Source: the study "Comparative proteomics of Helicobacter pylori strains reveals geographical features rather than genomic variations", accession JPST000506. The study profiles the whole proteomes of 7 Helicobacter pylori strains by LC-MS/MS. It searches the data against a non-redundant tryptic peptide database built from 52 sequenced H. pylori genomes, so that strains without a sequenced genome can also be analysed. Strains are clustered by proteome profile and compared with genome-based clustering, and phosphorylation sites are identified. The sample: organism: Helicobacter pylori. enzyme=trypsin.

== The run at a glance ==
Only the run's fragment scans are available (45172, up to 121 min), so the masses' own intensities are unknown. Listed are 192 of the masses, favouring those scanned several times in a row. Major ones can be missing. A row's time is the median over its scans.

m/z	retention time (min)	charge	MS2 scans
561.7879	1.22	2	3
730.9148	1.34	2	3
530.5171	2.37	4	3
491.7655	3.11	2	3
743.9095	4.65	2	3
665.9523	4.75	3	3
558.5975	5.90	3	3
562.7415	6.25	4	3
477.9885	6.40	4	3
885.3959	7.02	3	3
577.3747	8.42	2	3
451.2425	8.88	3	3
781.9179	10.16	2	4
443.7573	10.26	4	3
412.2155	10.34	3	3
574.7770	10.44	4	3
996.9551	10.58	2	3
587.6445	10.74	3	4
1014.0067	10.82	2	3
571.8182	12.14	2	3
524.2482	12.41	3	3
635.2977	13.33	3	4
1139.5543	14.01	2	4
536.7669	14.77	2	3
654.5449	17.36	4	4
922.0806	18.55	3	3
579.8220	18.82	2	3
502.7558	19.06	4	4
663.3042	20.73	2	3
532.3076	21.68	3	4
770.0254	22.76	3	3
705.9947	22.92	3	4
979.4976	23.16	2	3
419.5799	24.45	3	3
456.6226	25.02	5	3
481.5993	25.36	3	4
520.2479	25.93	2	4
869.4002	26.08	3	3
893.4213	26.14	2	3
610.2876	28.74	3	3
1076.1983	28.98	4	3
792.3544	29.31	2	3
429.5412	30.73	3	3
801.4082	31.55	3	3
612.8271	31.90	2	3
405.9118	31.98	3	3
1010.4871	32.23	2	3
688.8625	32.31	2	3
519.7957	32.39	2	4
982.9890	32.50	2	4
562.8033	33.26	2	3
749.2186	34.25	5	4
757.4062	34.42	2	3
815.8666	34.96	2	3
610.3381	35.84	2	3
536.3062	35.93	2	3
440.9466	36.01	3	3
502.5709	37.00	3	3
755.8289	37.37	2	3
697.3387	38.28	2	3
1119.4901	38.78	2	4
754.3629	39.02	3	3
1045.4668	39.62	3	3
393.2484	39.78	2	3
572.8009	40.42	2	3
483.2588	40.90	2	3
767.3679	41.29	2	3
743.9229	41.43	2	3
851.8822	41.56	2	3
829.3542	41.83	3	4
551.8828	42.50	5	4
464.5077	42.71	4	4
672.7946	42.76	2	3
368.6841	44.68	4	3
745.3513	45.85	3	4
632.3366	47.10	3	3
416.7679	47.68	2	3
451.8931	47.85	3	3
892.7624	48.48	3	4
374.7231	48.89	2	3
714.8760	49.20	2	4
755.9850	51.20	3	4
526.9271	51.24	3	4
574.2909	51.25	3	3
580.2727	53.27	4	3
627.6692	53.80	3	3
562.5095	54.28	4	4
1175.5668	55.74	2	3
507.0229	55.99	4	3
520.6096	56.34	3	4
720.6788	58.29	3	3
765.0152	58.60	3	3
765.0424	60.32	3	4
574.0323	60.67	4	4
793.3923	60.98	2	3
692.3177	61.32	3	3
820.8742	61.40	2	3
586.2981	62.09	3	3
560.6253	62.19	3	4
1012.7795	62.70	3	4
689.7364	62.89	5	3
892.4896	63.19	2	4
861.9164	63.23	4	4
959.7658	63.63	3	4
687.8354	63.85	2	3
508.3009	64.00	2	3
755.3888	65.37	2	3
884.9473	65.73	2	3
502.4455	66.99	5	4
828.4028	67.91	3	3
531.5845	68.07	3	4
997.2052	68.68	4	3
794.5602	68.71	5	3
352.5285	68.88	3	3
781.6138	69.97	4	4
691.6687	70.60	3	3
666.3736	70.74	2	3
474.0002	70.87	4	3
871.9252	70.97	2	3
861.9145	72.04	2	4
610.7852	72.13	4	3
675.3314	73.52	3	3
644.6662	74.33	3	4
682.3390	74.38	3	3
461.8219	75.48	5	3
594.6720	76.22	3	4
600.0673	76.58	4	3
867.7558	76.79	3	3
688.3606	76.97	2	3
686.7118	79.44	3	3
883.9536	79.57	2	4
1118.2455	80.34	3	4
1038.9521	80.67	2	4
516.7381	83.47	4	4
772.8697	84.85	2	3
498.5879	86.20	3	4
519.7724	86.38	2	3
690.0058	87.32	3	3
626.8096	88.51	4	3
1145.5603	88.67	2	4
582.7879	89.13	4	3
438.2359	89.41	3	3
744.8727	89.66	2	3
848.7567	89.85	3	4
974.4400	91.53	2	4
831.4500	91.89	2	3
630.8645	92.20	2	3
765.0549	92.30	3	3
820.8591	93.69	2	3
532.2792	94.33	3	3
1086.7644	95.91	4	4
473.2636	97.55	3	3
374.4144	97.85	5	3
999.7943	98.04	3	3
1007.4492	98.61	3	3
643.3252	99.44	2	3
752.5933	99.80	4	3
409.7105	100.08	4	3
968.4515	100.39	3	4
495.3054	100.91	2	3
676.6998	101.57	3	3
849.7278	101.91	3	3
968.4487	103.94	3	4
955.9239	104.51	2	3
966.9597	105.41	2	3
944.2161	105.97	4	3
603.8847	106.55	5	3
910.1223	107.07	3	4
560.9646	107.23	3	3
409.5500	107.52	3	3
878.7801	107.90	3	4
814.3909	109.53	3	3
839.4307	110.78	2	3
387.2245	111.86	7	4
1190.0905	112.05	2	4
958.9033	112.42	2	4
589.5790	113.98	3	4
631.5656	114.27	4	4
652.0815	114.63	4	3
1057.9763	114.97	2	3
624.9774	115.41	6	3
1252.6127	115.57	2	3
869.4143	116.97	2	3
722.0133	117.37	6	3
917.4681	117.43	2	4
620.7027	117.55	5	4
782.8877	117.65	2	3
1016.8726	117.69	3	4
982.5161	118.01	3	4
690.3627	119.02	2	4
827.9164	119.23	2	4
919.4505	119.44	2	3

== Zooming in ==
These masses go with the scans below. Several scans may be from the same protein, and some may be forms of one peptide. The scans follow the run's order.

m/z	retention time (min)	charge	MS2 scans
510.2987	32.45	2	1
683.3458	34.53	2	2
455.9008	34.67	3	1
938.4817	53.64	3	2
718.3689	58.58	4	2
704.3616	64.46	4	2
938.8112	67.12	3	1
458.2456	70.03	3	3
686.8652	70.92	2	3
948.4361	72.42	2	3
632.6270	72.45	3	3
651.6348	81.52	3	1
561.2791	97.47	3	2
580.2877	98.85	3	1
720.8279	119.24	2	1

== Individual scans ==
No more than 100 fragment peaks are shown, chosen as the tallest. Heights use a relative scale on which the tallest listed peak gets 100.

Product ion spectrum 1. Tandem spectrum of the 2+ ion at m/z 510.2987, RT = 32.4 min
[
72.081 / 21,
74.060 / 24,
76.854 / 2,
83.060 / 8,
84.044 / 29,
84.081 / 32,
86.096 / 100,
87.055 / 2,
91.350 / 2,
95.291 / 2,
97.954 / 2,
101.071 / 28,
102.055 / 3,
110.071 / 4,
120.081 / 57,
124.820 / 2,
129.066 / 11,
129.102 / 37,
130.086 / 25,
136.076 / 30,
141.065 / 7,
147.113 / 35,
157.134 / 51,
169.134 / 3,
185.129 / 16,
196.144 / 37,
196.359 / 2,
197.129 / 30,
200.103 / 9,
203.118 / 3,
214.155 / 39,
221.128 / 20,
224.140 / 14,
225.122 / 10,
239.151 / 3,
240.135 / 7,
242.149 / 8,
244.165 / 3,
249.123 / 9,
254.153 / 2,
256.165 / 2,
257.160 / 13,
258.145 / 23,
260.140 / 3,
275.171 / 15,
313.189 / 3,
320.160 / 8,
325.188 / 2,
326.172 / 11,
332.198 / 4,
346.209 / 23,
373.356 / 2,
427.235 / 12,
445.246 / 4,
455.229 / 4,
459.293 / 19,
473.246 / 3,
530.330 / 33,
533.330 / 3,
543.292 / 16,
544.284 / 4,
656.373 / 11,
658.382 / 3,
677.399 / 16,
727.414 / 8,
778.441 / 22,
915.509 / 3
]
Match: QLTFALAQK
Match confidence: confident
Assignments: {"74.060": "imm(T)", "84.044": "imm(Q-NH3)", "84.081": "imm(K-NH3)", "86.096": "imm(L/I)", "101.071": "a1", "120.081": "imm(F)", "129.102": "y1-H2O", "130.086": "y1-NH3", "147.113": "y1", "157.134": "internal AL-CO", "185.129": "internal AL", "200.103": "internal AQ", "214.155": "a2", "221.128": "internal TF-CO", "224.140": "b2-H2O", "225.122": "b2-NH3", "242.149": "b2", "249.123": "internal TF", "256.165": "internal ALA", "257.160": "y2-H2O", "258.145": "y2-NH3", "275.171": "y2", "313.189": "internal LAQ", "320.160": "internal TFA", "325.188": "b3-H2O", "326.172": "b3-NH3", "332.198": "internal FAL", "346.209": "y3", "459.293": "y4", "530.330": "y5", "543.292": "b5-H2O", "656.373": "b6-H2O", "677.399": "y6", "727.414": "b7-H2O", "778.441": "y7"}

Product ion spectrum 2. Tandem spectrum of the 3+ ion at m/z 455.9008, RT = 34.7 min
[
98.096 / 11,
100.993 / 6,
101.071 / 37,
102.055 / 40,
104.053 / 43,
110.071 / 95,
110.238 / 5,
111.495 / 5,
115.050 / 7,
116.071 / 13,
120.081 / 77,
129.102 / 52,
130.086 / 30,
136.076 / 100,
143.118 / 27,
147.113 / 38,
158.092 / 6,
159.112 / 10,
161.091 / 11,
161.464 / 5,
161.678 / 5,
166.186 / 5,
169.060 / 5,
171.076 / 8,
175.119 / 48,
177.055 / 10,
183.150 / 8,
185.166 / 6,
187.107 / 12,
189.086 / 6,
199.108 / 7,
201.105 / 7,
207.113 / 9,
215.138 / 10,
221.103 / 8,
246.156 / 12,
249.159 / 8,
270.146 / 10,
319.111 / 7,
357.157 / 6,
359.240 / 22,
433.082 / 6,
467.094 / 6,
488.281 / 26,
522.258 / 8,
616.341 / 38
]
Match: TSVYAPMQEIAR
Match confidence: confident
Assignments: {"101.071": "imm(Q)", "102.055": "imm(E)", "104.053": "imm(M)", "136.076": "imm(Y)", "158.092": "y1-NH3", "161.091": "a2", "171.076": "b2-H2O", "175.119": "y1", "189.086": "b2", "246.156": "y2", "270.146": "b3-H2O", "357.157": "internal PMQ", "359.240": "y3", "488.281": "y4", "522.258": "b5", "616.341": "y5"}

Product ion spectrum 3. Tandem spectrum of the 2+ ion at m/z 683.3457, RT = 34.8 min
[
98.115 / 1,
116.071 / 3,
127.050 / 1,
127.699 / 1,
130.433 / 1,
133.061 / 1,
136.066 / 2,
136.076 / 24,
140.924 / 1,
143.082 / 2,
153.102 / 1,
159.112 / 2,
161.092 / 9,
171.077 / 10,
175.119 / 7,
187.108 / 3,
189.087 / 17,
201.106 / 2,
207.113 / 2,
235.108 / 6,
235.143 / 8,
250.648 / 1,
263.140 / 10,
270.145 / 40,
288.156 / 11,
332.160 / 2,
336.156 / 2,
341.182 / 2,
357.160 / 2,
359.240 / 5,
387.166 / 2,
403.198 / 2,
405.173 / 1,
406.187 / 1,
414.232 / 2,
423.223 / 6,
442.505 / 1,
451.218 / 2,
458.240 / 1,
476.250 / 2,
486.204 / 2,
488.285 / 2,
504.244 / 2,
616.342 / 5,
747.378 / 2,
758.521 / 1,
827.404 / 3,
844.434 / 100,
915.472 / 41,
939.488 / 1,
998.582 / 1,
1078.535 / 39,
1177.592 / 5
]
Same neutral mass as scan 2, at another charge and at about the same time. The peaks in common include that scan's b2, y1, y3, y4 and y5.
Match: TSVYAPMQEIAR
Match confidence: confident
Assignments: {"136.076": "imm(Y)", "159.112": "internal SV-CO", "161.092": "a2", "171.077": "b2-H2O", "175.119": "y1", "187.108": "internal SV", "189.087": "b2", "207.113": "internal YA-CO", "235.108": "internal YA", "235.143": "internal VY-CO", "263.140": "internal VY", "270.145": "b3-H2O", "288.156": "b3", "332.160": "internal YAP", "357.160": "internal PMQ", "359.240": "y3", "423.223": "a4", "451.218": "b4", "458.240": "y8(2+)", "486.204": "internal PMQE", "488.285": "y4", "504.244": "b5-H2O", "616.342": "y5", "747.378": "y6", "827.404": "y7-NH3", "844.434": "y7", "915.472": "y8", "1078.535": "y9"}

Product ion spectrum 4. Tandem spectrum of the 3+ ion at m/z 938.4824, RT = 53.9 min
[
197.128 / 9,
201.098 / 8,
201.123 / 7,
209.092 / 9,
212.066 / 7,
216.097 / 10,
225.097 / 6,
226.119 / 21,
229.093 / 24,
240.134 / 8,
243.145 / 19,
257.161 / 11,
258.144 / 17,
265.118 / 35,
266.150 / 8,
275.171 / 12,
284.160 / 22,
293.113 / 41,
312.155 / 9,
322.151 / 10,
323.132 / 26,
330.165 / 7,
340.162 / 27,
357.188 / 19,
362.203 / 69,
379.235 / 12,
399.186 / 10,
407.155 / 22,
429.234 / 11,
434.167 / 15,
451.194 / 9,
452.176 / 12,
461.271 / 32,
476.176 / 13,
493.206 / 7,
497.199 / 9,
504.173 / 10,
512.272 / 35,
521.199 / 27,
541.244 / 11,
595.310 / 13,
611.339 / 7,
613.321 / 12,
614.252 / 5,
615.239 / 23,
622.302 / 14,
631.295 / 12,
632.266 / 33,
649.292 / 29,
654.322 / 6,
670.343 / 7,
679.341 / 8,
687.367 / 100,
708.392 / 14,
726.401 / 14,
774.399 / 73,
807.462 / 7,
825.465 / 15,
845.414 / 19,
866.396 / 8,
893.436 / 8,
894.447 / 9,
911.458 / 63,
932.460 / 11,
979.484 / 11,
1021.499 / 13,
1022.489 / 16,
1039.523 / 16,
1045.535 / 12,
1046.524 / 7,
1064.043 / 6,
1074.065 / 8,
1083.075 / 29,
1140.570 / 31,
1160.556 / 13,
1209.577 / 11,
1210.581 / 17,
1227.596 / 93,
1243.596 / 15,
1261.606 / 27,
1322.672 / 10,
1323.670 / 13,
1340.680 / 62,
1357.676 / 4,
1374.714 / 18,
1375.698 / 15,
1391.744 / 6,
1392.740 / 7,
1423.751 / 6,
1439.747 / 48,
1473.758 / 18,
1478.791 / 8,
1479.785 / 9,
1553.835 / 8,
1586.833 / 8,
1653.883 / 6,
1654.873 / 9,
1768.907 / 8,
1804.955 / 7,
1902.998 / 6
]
Match: YENNKPVSIDTIVISTQHSPEVSQK
Match confidence: confident
Assignments: {"197.128": "internal PV", "201.098": "internal NN-CO", "201.123": "internal SI", "216.097": "internal SQ", "225.097": "internal HS", "229.093": "internal NN", "243.145": "internal NK", "257.161": "y2-H2O", "258.144": "y2-NH3", "265.118": "a2", "266.150": "internal PVS-H2O", "275.171": "y2", "284.160": "internal PVS", "293.113": "b2", "312.155": "internal IDT-H2O", "322.151": "internal HSP", "330.165": "internal IDT", "357.188": "internal NNK", "362.203": "y3", "407.155": "b3", "429.234": "internal DTIV", "451.194": "internal HSPE", "461.271": "y4", "493.206": "a4", "504.173": "b4-NH3", "512.272": "internal PVSID", "521.199": "b4", "613.321": "internal PVSIDT", "622.302": "b11-H2O(2+)", "632.266": "b5-NH3", "649.292": "b5", "670.343": "y6-NH3", "679.341": "b12-NH3(2+)", "687.367": "y6", "774.399": "y7", "845.414": "b7", "911.458": "y8", "1021.499": "y9-H2O", "1022.489": "y9-NH3", "1039.523": "y9", "1045.535": "b9", "1064.043": "b19(2+)", "1074.065": "y20-H2O(2+)", "1083.075": "y20(2+)", "1140.570": "y10", "1160.556": "b10", "1209.577": "y11-H2O", "1210.581": "y11-NH3", "1227.596": "y11", "1243.596": "b11-H2O", "1261.606": "b11", "1322.672": "y12-H2O", "1323.670": "y12-H2O 13C", "1340.680": "y12", "1439.747": "y13", "1473.758": "b13", "1586.833": "b14", "1653.883": "y15", "1654.873": "y15 13C", "1768.907": "y16"}

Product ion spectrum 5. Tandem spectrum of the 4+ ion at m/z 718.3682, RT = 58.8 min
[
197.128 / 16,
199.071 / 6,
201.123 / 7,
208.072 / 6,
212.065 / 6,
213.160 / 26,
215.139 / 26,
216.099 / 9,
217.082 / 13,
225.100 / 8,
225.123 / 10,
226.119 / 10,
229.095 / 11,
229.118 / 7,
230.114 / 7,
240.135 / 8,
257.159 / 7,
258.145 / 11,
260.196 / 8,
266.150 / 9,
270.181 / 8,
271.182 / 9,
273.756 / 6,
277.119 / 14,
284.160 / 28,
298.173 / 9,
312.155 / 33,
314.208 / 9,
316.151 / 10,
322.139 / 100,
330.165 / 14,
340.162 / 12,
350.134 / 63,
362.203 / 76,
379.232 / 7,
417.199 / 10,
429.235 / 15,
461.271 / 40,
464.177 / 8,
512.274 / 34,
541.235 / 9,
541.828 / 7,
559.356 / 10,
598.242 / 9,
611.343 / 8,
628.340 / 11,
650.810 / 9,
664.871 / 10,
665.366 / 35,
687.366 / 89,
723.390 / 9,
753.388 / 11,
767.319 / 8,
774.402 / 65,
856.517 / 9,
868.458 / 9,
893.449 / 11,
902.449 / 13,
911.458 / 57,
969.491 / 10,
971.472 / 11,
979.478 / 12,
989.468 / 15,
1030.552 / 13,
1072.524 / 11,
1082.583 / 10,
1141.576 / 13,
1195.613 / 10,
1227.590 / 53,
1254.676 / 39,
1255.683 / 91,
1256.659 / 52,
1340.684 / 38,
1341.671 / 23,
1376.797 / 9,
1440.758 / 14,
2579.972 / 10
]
Match: (+57.02)-YENNKPVSIDTIVISTQHSPEVSQK
Match confidence: doubtful
Lower-ranked matches: YE(+57.02)NNKPVSIDTIVISTQHSPEVSQK, doubtful
Positional isomers that this scan does not fully resolve.
Assignments for the leading candidate: {"197.128": "internal PV", "199.071": "internal DT-H2O", "201.123": "internal SI", "213.160": "internal IV", "215.139": "internal TI", "216.099": "internal SQ", "217.082": "internal DT", "225.100": "internal HS", "229.095": "internal NN", "229.118": "internal ID", "230.114": "internal TQ", "257.159": "y2-H2O", "258.145": "y2-NH3", "266.150": "internal PVS-H2O", "284.160": "internal PVS", "312.155": "internal IDT-H2O", "314.208": "internal TIV", "316.151": "internal SID", "322.139": "a2", "330.165": "internal IDT", "350.134": "b2", "362.203": "y3", "417.199": "internal SIDT", "429.235": "internal DTIV", "461.271": "y4", "464.177": "b3", "512.274": "internal PVSID", "650.810": "b11-H2O(2+)", "687.366": "y6", "774.402": "y7", "893.449": "y8-H2O", "902.449": "b7", "911.458": "y8", "989.468": "b8", "1227.590": "y11", "1340.684": "y12"}

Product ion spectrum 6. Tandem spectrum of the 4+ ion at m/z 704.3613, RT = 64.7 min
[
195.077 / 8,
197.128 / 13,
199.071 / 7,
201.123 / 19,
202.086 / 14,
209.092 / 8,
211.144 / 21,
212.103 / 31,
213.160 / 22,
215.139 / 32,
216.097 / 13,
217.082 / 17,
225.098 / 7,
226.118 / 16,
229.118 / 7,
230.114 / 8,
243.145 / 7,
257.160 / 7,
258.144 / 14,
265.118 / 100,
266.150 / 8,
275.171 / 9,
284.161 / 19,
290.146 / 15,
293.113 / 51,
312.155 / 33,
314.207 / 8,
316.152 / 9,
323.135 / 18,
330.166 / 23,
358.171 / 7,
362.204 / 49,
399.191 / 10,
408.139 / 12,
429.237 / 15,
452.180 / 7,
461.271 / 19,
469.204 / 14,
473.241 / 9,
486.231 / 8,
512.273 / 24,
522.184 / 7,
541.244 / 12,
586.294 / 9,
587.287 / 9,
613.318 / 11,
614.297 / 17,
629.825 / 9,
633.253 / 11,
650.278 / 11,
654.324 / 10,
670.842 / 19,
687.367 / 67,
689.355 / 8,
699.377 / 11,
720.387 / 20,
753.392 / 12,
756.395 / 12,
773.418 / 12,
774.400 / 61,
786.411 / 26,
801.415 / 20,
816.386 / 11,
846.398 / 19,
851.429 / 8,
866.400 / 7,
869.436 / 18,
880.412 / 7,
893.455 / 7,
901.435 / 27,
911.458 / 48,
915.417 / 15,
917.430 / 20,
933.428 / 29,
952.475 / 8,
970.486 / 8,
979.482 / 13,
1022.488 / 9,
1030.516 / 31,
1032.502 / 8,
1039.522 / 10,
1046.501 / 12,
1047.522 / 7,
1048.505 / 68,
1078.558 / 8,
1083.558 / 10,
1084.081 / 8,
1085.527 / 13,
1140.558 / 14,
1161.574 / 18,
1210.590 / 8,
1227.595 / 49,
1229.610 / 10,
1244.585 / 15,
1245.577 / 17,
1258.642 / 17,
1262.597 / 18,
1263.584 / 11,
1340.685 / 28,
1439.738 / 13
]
Compared with scan 4, this peptide measures about 0.99 Da heavier. Recurring here: scan 4's y6, y7, y8, y9, y10, y11, y12 and y13. Shifted by that mass: scan 4's b3 to 408.139, b4 to 522.184, b5 to 650.278, b7 to 846.398, b11 to 1262.597.
Match: YEN(+0.98)NKPVSIDTIVISTQHSPEVSQK
Match confidence: fairly confident
Lower-ranked matches: YENN(+0.98)KPVSIDTIVISTQHSPEVSQK, doubtful
Positional isomers that this scan does not fully resolve.
Assignments for the leading candidate: {"197.128": "internal PV", "199.071": "internal DT-H2O", "201.123": "internal SI", "212.103": "internal TQ-H2O", "213.160": "internal IV", "215.139": "internal TI", "216.097": "internal SQ", "217.082": "internal DT", "225.098": "internal HS", "229.118": "internal ID", "230.114": "internal TQ", "243.145": "internal NK", "257.160": "y2-H2O", "258.144": "y2-NH3", "265.118": "a2", "266.150": "internal PVS-H2O", "275.171": "y2", "284.161": "internal PVS", "293.113": "b2", "312.155": "internal IDT-H2O", "314.207": "internal TIV", "316.152": "internal SID", "330.166": "internal IDT", "358.171": "internal N(+0.98)NK", "362.204": "y3", "408.139": "b3", "429.237": "internal DTIV", "461.271": "y4", "512.273": "internal PVSID", "522.184": "b4", "613.318": "internal PVSIDT", "614.297": "y11(2+)", "633.253": "b5-NH3", "650.278": "b5", "670.842": "y12(2+)", "687.367": "y6", "756.395": "y7-H2O", "774.400": "y7", "846.398": "b7", "893.455": "y8-H2O", "911.458": "y8", "915.417": "b8-H2O", "933.428": "b8", "952.475": "b17(2+)", "1022.488": "y9-NH3", "1039.522": "y9", "1140.558": "y10", "1227.595": "y11", "1244.585": "b11-H2O", "1262.597": "b11", "1340.685": "y12", "1439.738": "y13"}

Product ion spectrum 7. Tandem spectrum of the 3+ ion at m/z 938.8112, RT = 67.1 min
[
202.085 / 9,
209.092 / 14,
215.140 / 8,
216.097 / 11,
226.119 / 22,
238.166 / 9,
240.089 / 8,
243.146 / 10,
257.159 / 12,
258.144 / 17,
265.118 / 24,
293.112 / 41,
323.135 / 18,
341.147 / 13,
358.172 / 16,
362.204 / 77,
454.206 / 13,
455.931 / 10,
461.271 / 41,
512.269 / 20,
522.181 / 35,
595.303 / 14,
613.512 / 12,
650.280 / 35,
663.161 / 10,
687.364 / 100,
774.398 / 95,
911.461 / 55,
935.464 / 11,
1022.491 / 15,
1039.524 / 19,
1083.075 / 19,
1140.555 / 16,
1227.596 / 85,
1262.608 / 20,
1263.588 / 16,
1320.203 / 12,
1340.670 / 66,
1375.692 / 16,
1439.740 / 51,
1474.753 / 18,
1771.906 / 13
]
Same neutral mass as scan 6, in a different charge state, but 2 min later. A modification may sit on another residue here, which would move the fragments between the two sites. The peaks in common include scan 6's y6, y7, y8, y9, y10, y11, y12 and y13.
Match: YENN(+0.98)KPVSIDTIVISTQHSPEVSQK
Match confidence: tentative
Lower-ranked matches: YEN(+0.98)NKPVSIDTIVISTQHSPEVSQK, tentative
Positional isomers that this scan does not fully resolve.
Assignments for the leading candidate: {"215.140": "internal TI", "216.097": "internal SQ", "257.159": "y2-H2O", "258.144": "y2-NH3", "265.118": "a2", "293.112": "b2", "358.172": "internal NN(+0.98)K", "362.204": "y3", "454.206": "internal STQH", "461.271": "y4", "512.269": "internal PVSID", "522.181": "b4", "650.280": "b5", "687.364": "y6", "774.398": "y7", "911.461": "y8", "1022.491": "y9-NH3", "1039.524": "y9", "1083.075": "y20(2+)", "1140.555": "y10", "1227.596": "y11", "1262.608": "b11", "1340.670": "y12", "1375.692": "b12", "1439.740": "y13", "1474.753": "b13"}

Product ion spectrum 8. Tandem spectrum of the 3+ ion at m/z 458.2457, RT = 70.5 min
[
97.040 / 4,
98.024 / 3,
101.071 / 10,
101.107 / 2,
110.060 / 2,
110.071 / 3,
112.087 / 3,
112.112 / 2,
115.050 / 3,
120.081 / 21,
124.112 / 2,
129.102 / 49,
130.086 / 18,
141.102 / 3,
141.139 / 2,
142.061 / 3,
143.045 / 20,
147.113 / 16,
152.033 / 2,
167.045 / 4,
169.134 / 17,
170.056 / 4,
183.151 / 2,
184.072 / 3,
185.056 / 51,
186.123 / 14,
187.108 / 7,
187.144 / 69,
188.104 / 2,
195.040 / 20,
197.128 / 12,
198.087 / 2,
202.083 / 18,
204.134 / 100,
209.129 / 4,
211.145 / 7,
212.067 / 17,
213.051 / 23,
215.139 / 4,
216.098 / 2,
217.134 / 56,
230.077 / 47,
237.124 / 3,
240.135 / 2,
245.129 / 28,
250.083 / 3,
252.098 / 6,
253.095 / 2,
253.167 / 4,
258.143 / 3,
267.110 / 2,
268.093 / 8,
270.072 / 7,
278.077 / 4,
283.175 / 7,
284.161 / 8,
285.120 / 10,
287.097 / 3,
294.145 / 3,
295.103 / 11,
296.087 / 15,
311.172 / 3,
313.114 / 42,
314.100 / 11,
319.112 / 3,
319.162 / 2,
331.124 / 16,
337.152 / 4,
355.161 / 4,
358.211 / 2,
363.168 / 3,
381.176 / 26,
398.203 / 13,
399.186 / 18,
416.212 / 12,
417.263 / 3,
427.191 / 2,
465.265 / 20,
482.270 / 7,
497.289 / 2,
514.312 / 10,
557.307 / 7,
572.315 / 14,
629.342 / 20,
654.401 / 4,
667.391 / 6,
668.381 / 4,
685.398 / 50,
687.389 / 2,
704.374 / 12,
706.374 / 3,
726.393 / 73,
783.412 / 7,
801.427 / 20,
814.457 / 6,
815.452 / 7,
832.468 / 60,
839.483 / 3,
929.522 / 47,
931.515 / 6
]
Match: DNTLPFLRPDGK
Match confidence: confident
Assignments: {"101.107": "imm(K)", "112.087": "imm(R-NH3)", "120.081": "imm(F)", "129.102": "y1-H2O", "130.086": "y1-NH3", "147.113": "y1", "183.151": "internal LP-CO", "186.123": "y2-H2O", "187.108": "y2-NH3", "187.144": "internal TL-CO", "188.104": "internal NT-CO", "197.128": "internal TL-H2O", "198.087": "internal NT-H2O", "202.083": "a2", "204.134": "y2", "211.145": "internal LP", "212.067": "b2-H2O", "213.051": "b2-NH3", "215.139": "internal TL", "216.098": "internal NT", "217.134": "internal PF-CO", "230.077": "b2", "245.129": "internal PF", "313.114": "b3-H2O", "314.100": "b3-NH3", "319.162": "y3", "331.124": "b3", "358.211": "internal LPF", "398.203": "y4-H2O", "399.186": "y4-NH3", "416.212": "y4", "417.263": "internal FLR", "465.265": "y8(2+)", "482.270": "internal LRPD", "514.312": "internal PFLR", "572.315": "y5", "667.391": "y6-H2O", "668.381": "y6-NH3", "685.398": "y6", "726.393": "internal PFLRPD", "783.412": "b7-H2O", "814.457": "y7-H2O", "832.468": "y7", "929.522": "y8"}

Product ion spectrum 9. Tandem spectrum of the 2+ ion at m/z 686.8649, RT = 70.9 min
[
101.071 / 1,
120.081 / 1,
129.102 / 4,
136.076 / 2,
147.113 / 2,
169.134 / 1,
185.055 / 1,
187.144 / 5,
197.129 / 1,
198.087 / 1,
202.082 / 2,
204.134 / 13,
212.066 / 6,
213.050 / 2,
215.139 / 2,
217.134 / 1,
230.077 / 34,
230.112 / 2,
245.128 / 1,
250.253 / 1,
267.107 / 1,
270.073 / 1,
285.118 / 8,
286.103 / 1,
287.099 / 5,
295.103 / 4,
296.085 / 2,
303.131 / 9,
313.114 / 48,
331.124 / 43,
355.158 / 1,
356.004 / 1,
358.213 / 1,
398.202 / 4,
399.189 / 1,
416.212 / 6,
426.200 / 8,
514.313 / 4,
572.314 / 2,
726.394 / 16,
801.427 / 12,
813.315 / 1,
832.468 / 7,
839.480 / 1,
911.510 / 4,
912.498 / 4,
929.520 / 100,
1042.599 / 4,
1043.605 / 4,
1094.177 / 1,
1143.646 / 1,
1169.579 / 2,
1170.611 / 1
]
The same neutral mass as scan 8, at another charge and at about the same time. The peaks in common include that scan's b2, b3, y1, y2, y4, y5, y7 and y8.
Match: DNTLPFLRPDGK
Match confidence: confident
Assignments: {"120.081": "imm(F)", "129.102": "y1-H2O", "147.113": "y1", "187.144": "internal TL-CO", "197.129": "internal TL-H2O", "202.082": "a2", "204.134": "y2", "212.066": "b2-H2O", "213.050": "b2-NH3", "215.139": "internal TL", "217.134": "internal PF-CO", "230.077": "b2", "245.128": "internal PF", "303.131": "a3", "313.114": "b3-H2O", "331.124": "b3", "358.213": "internal LPF", "398.202": "y4-H2O", "399.189": "y4-NH3", "416.212": "y4", "426.200": "b4-H2O", "514.313": "internal PFLR", "572.314": "y5", "726.394": "internal PFLRPD", "832.468": "y7", "911.510": "y8-H2O", "912.498": "y8-NH3", "929.520": "y8", "1042.599": "y9", "1043.605": "y9 13C", "1143.646": "y10", "1169.579": "b10"}

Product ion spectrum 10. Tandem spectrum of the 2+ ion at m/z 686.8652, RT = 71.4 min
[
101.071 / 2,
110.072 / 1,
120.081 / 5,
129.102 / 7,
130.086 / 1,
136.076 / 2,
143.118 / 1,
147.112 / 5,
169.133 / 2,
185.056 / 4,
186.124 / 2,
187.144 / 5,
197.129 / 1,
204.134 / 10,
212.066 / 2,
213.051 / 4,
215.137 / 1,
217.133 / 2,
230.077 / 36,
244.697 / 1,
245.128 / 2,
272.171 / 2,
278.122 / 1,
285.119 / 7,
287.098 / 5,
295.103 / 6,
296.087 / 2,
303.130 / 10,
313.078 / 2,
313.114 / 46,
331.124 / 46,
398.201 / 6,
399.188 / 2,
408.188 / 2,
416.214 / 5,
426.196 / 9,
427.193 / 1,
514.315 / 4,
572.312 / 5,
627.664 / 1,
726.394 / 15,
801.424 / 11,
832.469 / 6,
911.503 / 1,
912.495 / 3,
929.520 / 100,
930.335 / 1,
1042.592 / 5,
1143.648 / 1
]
The same neutral mass as scan 8, in a different charge state. Shared peaks include that scan's b2, b3, y1, y2, y4, y5, y7 and y8.
Match: DNTLPFLRPDGK
Match confidence: confident
Assignments: {"120.081": "imm(F)", "129.102": "y1-H2O", "130.086": "y1-NH3", "147.112": "y1", "186.124": "y2-H2O", "187.144": "internal TL-CO", "197.129": "internal TL-H2O", "204.134": "y2", "212.066": "b2-H2O", "213.051": "b2-NH3", "215.137": "internal TL", "217.133": "internal PF-CO", "230.077": "b2", "245.128": "internal PF", "303.130": "a3", "313.114": "b3-H2O", "331.124": "b3", "398.201": "y4-H2O", "399.188": "y4-NH3", "416.214": "y4", "426.196": "b4-H2O", "514.315": "internal PFLR", "572.312": "y5", "726.394": "internal PFLRPD", "801.424": "b7", "832.469": "y7", "911.503": "y8-H2O", "912.495": "y8-NH3", "929.520": "y8", "1042.592": "y9", "1143.648": "y10"}

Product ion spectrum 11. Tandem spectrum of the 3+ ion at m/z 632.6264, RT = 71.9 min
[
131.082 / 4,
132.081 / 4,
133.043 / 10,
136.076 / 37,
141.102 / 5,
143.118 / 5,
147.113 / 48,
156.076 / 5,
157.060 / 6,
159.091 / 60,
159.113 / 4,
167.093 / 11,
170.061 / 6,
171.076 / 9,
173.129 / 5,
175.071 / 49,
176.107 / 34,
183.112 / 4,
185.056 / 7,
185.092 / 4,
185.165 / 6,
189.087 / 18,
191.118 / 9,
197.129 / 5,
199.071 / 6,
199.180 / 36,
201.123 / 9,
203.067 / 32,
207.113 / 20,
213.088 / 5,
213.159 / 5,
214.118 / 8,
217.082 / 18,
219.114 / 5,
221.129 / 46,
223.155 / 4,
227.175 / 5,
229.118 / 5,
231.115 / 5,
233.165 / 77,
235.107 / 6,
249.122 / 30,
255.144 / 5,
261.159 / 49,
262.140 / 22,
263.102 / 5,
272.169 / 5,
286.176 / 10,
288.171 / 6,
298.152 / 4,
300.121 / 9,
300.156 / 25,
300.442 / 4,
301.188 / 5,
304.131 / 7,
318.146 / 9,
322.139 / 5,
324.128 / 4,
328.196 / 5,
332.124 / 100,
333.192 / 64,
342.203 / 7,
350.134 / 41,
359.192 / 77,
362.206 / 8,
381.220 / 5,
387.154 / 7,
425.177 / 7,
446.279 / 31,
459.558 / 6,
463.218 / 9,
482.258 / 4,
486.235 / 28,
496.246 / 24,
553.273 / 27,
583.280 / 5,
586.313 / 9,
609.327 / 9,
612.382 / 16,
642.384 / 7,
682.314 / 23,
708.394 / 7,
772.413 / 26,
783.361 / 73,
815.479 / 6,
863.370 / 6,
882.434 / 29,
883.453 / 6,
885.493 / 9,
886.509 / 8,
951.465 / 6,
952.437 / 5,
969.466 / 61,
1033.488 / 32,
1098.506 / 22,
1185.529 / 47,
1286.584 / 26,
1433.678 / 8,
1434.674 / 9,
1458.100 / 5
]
Match: DSFLFTSESVTEGHPDK
Match confidence: confident
Assignments: {"147.113": "y1", "171.076": "internal TS-H2O", "173.129": "internal VT-CO", "175.071": "a2", "183.112": "internal VT-H2O", "185.056": "b2-H2O", "185.092": "internal PD-CO", "189.087": "internal TS", "199.071": "internal SE-H2O", "201.123": "internal VT", "203.067": "b2", "207.113": "internal SF-CO", "213.088": "internal PD", "217.082": "internal SE", "221.129": "internal FT-CO", "231.115": "internal FT-H2O", "233.165": "internal FL-CO", "235.107": "internal SF", "249.122": "internal FT", "261.159": "internal FL", "262.140": "y2", "322.139": "a3", "324.128": "internal EGH", "332.124": "b3-H2O", "350.134": "b3", "359.192": "y3", "362.206": "internal LFT", "425.177": "internal TEGH", "463.218": "b4", "496.246": "y4", "553.273": "y5", "682.314": "y6", "783.361": "y7", "882.434": "y8", "952.437": "y9-NH3", "969.466": "y9", "1098.506": "y10", "1185.529": "y11", "1286.584": "y12"}
Likely co-fragmented peptide: GGVYLC(+57.02)GGIIPR [z=2] - b3 214.118, y2 272.169, y6 612.382, y7 772.413, y8 885.493

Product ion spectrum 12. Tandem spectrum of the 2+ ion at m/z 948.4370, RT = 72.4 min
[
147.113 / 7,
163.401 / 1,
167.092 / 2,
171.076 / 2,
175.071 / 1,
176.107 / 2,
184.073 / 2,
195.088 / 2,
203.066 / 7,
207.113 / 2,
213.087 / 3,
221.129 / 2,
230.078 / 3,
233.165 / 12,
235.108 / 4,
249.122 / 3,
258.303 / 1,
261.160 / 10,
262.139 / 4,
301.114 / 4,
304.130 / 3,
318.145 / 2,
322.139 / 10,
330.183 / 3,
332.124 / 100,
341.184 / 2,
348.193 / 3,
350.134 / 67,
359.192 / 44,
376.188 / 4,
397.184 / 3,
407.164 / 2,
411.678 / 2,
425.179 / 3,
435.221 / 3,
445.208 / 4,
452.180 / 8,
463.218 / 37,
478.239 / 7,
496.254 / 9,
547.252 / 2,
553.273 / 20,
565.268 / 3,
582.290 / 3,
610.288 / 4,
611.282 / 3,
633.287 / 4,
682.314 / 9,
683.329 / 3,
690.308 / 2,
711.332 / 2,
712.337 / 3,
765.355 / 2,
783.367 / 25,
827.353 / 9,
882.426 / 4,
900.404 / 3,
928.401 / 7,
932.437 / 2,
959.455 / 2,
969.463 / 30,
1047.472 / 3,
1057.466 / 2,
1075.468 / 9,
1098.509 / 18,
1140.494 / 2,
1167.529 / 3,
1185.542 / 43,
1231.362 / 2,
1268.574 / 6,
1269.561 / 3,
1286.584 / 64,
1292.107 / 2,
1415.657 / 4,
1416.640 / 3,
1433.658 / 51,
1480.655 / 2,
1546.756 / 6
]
Same neutral mass as scan 11, in a different charge state and at about the same time. Recurring here: scan 11's y5, y6, y7, y8, y9, y10, y11 and y12.
Match: DSFLFTSESVTEGHPDK
Match confidence: confident
Assignments: {"147.113": "y1", "167.092": "internal GH-CO", "175.071": "a2", "195.088": "internal GH", "203.066": "b2", "207.113": "internal SF-CO", "213.087": "internal PD", "221.129": "internal FT-CO", "233.165": "internal FL-CO", "235.108": "internal SF", "249.122": "internal FT", "261.160": "internal FL", "262.139": "y2", "322.139": "a3", "330.183": "internal SFL-H2O", "332.124": "b3-H2O", "341.184": "y3-H2O", "348.193": "internal SFL", "350.134": "b3", "359.192": "y3", "407.164": "internal GHPD", "425.179": "internal TEGH", "435.221": "a4", "445.208": "b4-H2O", "463.218": "b4", "478.239": "y4-H2O", "496.254": "y4", "553.273": "y5", "582.290": "a5", "610.288": "b5", "682.314": "y6", "711.332": "b6", "765.355": "y7-H2O", "783.367": "y7", "882.426": "y8", "969.463": "y9", "1098.509": "y10", "1167.529": "y11-H2O", "1185.542": "y11", "1268.574": "y12-H2O", "1269.561": "y12-NH3", "1286.584": "y12", "1415.657": "y13-H2O", "1416.640": "y13-NH3", "1433.658": "y13", "1546.756": "y14"}

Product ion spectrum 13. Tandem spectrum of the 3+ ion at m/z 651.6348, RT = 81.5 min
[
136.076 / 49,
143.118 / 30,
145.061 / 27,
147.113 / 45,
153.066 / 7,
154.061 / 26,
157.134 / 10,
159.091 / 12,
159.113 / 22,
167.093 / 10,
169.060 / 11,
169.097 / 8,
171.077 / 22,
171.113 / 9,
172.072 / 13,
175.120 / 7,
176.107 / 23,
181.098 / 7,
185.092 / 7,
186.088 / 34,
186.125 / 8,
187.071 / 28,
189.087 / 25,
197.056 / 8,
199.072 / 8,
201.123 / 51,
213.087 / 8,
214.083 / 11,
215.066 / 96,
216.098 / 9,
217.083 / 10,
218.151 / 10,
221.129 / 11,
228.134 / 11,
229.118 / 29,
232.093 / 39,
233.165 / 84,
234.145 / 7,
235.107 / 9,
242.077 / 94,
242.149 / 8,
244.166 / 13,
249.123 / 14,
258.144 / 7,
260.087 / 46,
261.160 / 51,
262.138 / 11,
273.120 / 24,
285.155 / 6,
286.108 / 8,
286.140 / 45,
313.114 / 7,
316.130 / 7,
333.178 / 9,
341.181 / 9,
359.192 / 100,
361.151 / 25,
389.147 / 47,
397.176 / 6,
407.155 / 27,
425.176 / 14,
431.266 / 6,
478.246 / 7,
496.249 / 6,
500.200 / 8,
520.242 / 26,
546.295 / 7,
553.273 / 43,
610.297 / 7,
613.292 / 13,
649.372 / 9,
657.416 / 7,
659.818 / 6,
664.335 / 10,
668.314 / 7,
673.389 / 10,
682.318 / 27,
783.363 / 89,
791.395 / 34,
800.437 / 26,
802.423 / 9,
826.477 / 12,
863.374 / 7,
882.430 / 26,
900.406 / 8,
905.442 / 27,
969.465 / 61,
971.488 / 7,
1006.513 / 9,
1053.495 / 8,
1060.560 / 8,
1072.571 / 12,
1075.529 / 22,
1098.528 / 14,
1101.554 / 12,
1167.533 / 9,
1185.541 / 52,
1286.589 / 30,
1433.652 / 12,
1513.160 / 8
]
Compared with scan 12, the neutral mass is about 57.02 Da heavier. Recurring here: scan 12's y5, y6, y7, y8, y9, y11, y12 and y13. Moved by the same mass: that scan's b2 to 260.087, b3 to 407.155, b4 to 520.242.
Match: (+57.02)-DSFLFTSESVTEGHPDK
Match confidence: leaning
Lower-ranked matches: D(+57.02)SFLFTSESVTEGHPDK, doubtful
Positional isomers that this scan does not fully resolve.
Assignments for the leading candidate: {"145.061": "a1", "147.113": "y1", "169.060": "internal EG-H2O", "171.077": "internal TS-H2O", "185.092": "internal PD-CO", "187.071": "internal EG", "189.087": "internal TS", "199.072": "internal SE-H2O", "201.123": "internal VT", "213.087": "internal PD", "217.083": "internal SE", "221.129": "internal FT-CO", "232.093": "a2", "233.165": "internal FL-CO", "235.107": "internal SF", "242.077": "b2-H2O", "249.123": "internal FT", "260.087": "b2", "261.160": "internal FL", "262.138": "y2", "341.181": "y3-H2O", "359.192": "y3", "389.147": "b3-H2O", "407.155": "b3", "425.176": "internal TEGH", "478.246": "y4-H2O", "496.249": "y4", "520.242": "b4", "553.273": "y5", "682.318": "y6", "783.363": "y7", "882.430": "y8", "969.465": "y9", "1167.533": "y11-H2O", "1185.541": "y11", "1286.589": "y12", "1433.652": "y13"}

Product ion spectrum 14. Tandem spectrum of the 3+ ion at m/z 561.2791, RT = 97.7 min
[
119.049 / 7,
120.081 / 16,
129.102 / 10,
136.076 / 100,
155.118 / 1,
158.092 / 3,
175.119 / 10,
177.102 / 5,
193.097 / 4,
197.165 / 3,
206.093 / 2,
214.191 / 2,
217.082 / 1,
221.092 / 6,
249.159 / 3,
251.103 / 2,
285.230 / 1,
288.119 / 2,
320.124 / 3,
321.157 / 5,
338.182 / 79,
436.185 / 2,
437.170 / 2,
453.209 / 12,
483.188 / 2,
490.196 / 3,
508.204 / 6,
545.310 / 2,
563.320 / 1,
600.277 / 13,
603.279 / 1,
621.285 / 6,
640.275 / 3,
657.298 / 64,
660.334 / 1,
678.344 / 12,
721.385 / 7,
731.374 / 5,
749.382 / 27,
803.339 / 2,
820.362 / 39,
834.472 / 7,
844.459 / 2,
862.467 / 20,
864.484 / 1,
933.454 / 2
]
Match: KIGYTDALYGFDYR
Match confidence: confident
Assignments: {"120.081": "imm(F)", "136.076": "imm(Y)", "158.092": "y1-NH3", "175.119": "y1", "193.097": "internal GY-CO", "214.191": "a2", "217.082": "internal TD", "221.092": "internal GY", "288.119": "internal TDA", "320.124": "internal GFD", "321.157": "y2-NH3", "338.182": "y2", "436.185": "y3-NH3", "437.170": "internal GYTD", "453.209": "y3", "483.188": "internal YGFD", "545.310": "b5-H2O", "563.320": "b5", "600.277": "y4", "640.275": "y5-NH3", "657.298": "y5", "660.334": "b6-H2O", "678.344": "b6", "721.385": "a7", "731.374": "b7-H2O", "749.382": "b7", "803.339": "y6-NH3", "820.362": "y6", "834.472": "a8", "844.459": "b8-H2O", "862.467": "b8", "933.454": "y7"}

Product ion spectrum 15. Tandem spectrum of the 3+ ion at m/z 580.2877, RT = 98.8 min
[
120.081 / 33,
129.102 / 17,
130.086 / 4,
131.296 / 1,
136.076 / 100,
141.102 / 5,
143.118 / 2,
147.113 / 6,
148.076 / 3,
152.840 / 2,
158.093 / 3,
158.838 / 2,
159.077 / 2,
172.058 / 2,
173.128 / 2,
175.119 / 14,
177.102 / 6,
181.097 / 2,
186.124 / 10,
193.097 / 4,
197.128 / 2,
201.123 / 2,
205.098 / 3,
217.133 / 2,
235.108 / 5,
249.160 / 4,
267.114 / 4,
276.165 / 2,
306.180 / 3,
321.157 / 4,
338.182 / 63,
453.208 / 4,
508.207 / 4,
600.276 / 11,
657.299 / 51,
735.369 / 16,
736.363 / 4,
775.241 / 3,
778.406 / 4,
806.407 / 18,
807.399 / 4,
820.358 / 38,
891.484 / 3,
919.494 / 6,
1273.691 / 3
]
Compared with scan 14, this peptide measures about 57.03 Da heavier. The peaks in common include scan 14's y1, y2, y3, y4, y5 and y6. Shifted by that mass: scan 14's b6 to 735.369, b7 to 806.407, b8 to 919.494.
Match: (+57.02)-KIGYTDALYGFDYR
Match confidence: tentative
Lower-ranked matches: K(+57.02)IGYTDALYGFDYR, doubtful; KIGYTD(+57.02)ALYGFDYR, doubtful
Positional isomers that this scan does not fully resolve.
Assignments for the leading candidate: {"120.081": "imm(F)", "136.076": "imm(Y)", "141.102": "b2-H2O(2+)", "158.093": "y1-NH3", "175.119": "y1", "177.102": "internal GF-CO", "186.124": "b1", "205.098": "internal GF", "321.157": "y2-NH3", "338.182": "y2", "453.208": "y3", "600.276": "y4", "657.299": "y5", "735.369": "b6", "778.406": "a7", "806.407": "b7", "820.358": "y6", "919.494": "b8"}

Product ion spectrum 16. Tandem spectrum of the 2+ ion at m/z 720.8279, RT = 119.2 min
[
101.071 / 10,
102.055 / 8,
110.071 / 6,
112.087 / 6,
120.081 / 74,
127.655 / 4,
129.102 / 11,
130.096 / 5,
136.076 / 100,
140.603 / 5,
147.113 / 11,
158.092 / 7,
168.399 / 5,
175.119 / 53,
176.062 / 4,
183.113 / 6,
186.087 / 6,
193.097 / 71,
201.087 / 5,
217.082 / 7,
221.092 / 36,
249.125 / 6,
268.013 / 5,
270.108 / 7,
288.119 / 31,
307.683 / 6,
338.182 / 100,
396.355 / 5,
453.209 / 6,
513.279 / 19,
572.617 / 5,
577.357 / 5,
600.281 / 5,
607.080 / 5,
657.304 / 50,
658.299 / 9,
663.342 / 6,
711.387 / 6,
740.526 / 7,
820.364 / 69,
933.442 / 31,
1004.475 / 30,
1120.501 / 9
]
Against scan 14, this peptide measures about 241.17 Da lighter. The peaks in common include scan 14's y1, y2, y3, y4, y5, y6 and y7.
Match: GYTDALYGFDYR
Match confidence: confident
Assignments: {"112.087": "imm(R-NH3)", "120.081": "imm(F)", "136.076": "imm(Y)", "158.092": "y1-NH3", "175.119": "y1", "193.097": "a2", "217.082": "internal TD", "221.092": "b2", "270.108": "internal TDA-H2O", "288.119": "internal TDA", "338.182": "y2", "453.209": "y3", "600.281": "y4", "657.304": "y5", "820.364": "y6", "933.442": "y7", "1004.475": "y8"}

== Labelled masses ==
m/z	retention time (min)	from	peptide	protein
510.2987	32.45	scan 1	QLTFALAQK	metK
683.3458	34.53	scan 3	TSVYAPMQEIAR	metK
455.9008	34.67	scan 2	TSVYAPMQEIAR	metK
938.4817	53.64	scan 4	YENNKPVSIDTIVISTQHSPEVSQK	metK
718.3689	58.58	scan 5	(+57.02)-YENNKPVSIDTIVISTQHSPEVSQK (only a guess)	metK, if the peptide is right
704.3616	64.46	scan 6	YEN(+0.98)NKPVSIDTIVISTQHSPEVSQK (site uncertain)	metK
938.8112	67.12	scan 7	YENN(+0.98)KPVSIDTIVISTQHSPEVSQK (site uncertain)	metK
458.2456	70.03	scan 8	DNTLPFLRPDGK	metK
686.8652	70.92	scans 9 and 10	DNTLPFLRPDGK	metK
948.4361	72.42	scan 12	DSFLFTSESVTEGHPDK	metK
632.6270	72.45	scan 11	DSFLFTSESVTEGHPDK	metK
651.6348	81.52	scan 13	(+57.02)-DSFLFTSESVTEGHPDK (uncertain)	metK, if the peptide is right
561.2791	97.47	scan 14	KIGYTDALYGFDYR	metK
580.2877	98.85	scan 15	(+57.02)-KIGYTDALYGFDYR (uncertain)	metK, if the peptide is right
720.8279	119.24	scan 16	GYTDALYGFDYR	metK

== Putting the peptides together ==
- Scans 1, 2, 3, 4, 6, 7, 8, 9, 10, 11, 12, 14 and 16: 7 peptides of S-adenosylmethionine synthase (metK, P56460). These scans cover residues 3-19, 60-71, 76-89, 144-152, 155-166 and 173-197 of its 385 residues. Scans 5, 13 and 15 may belong here too.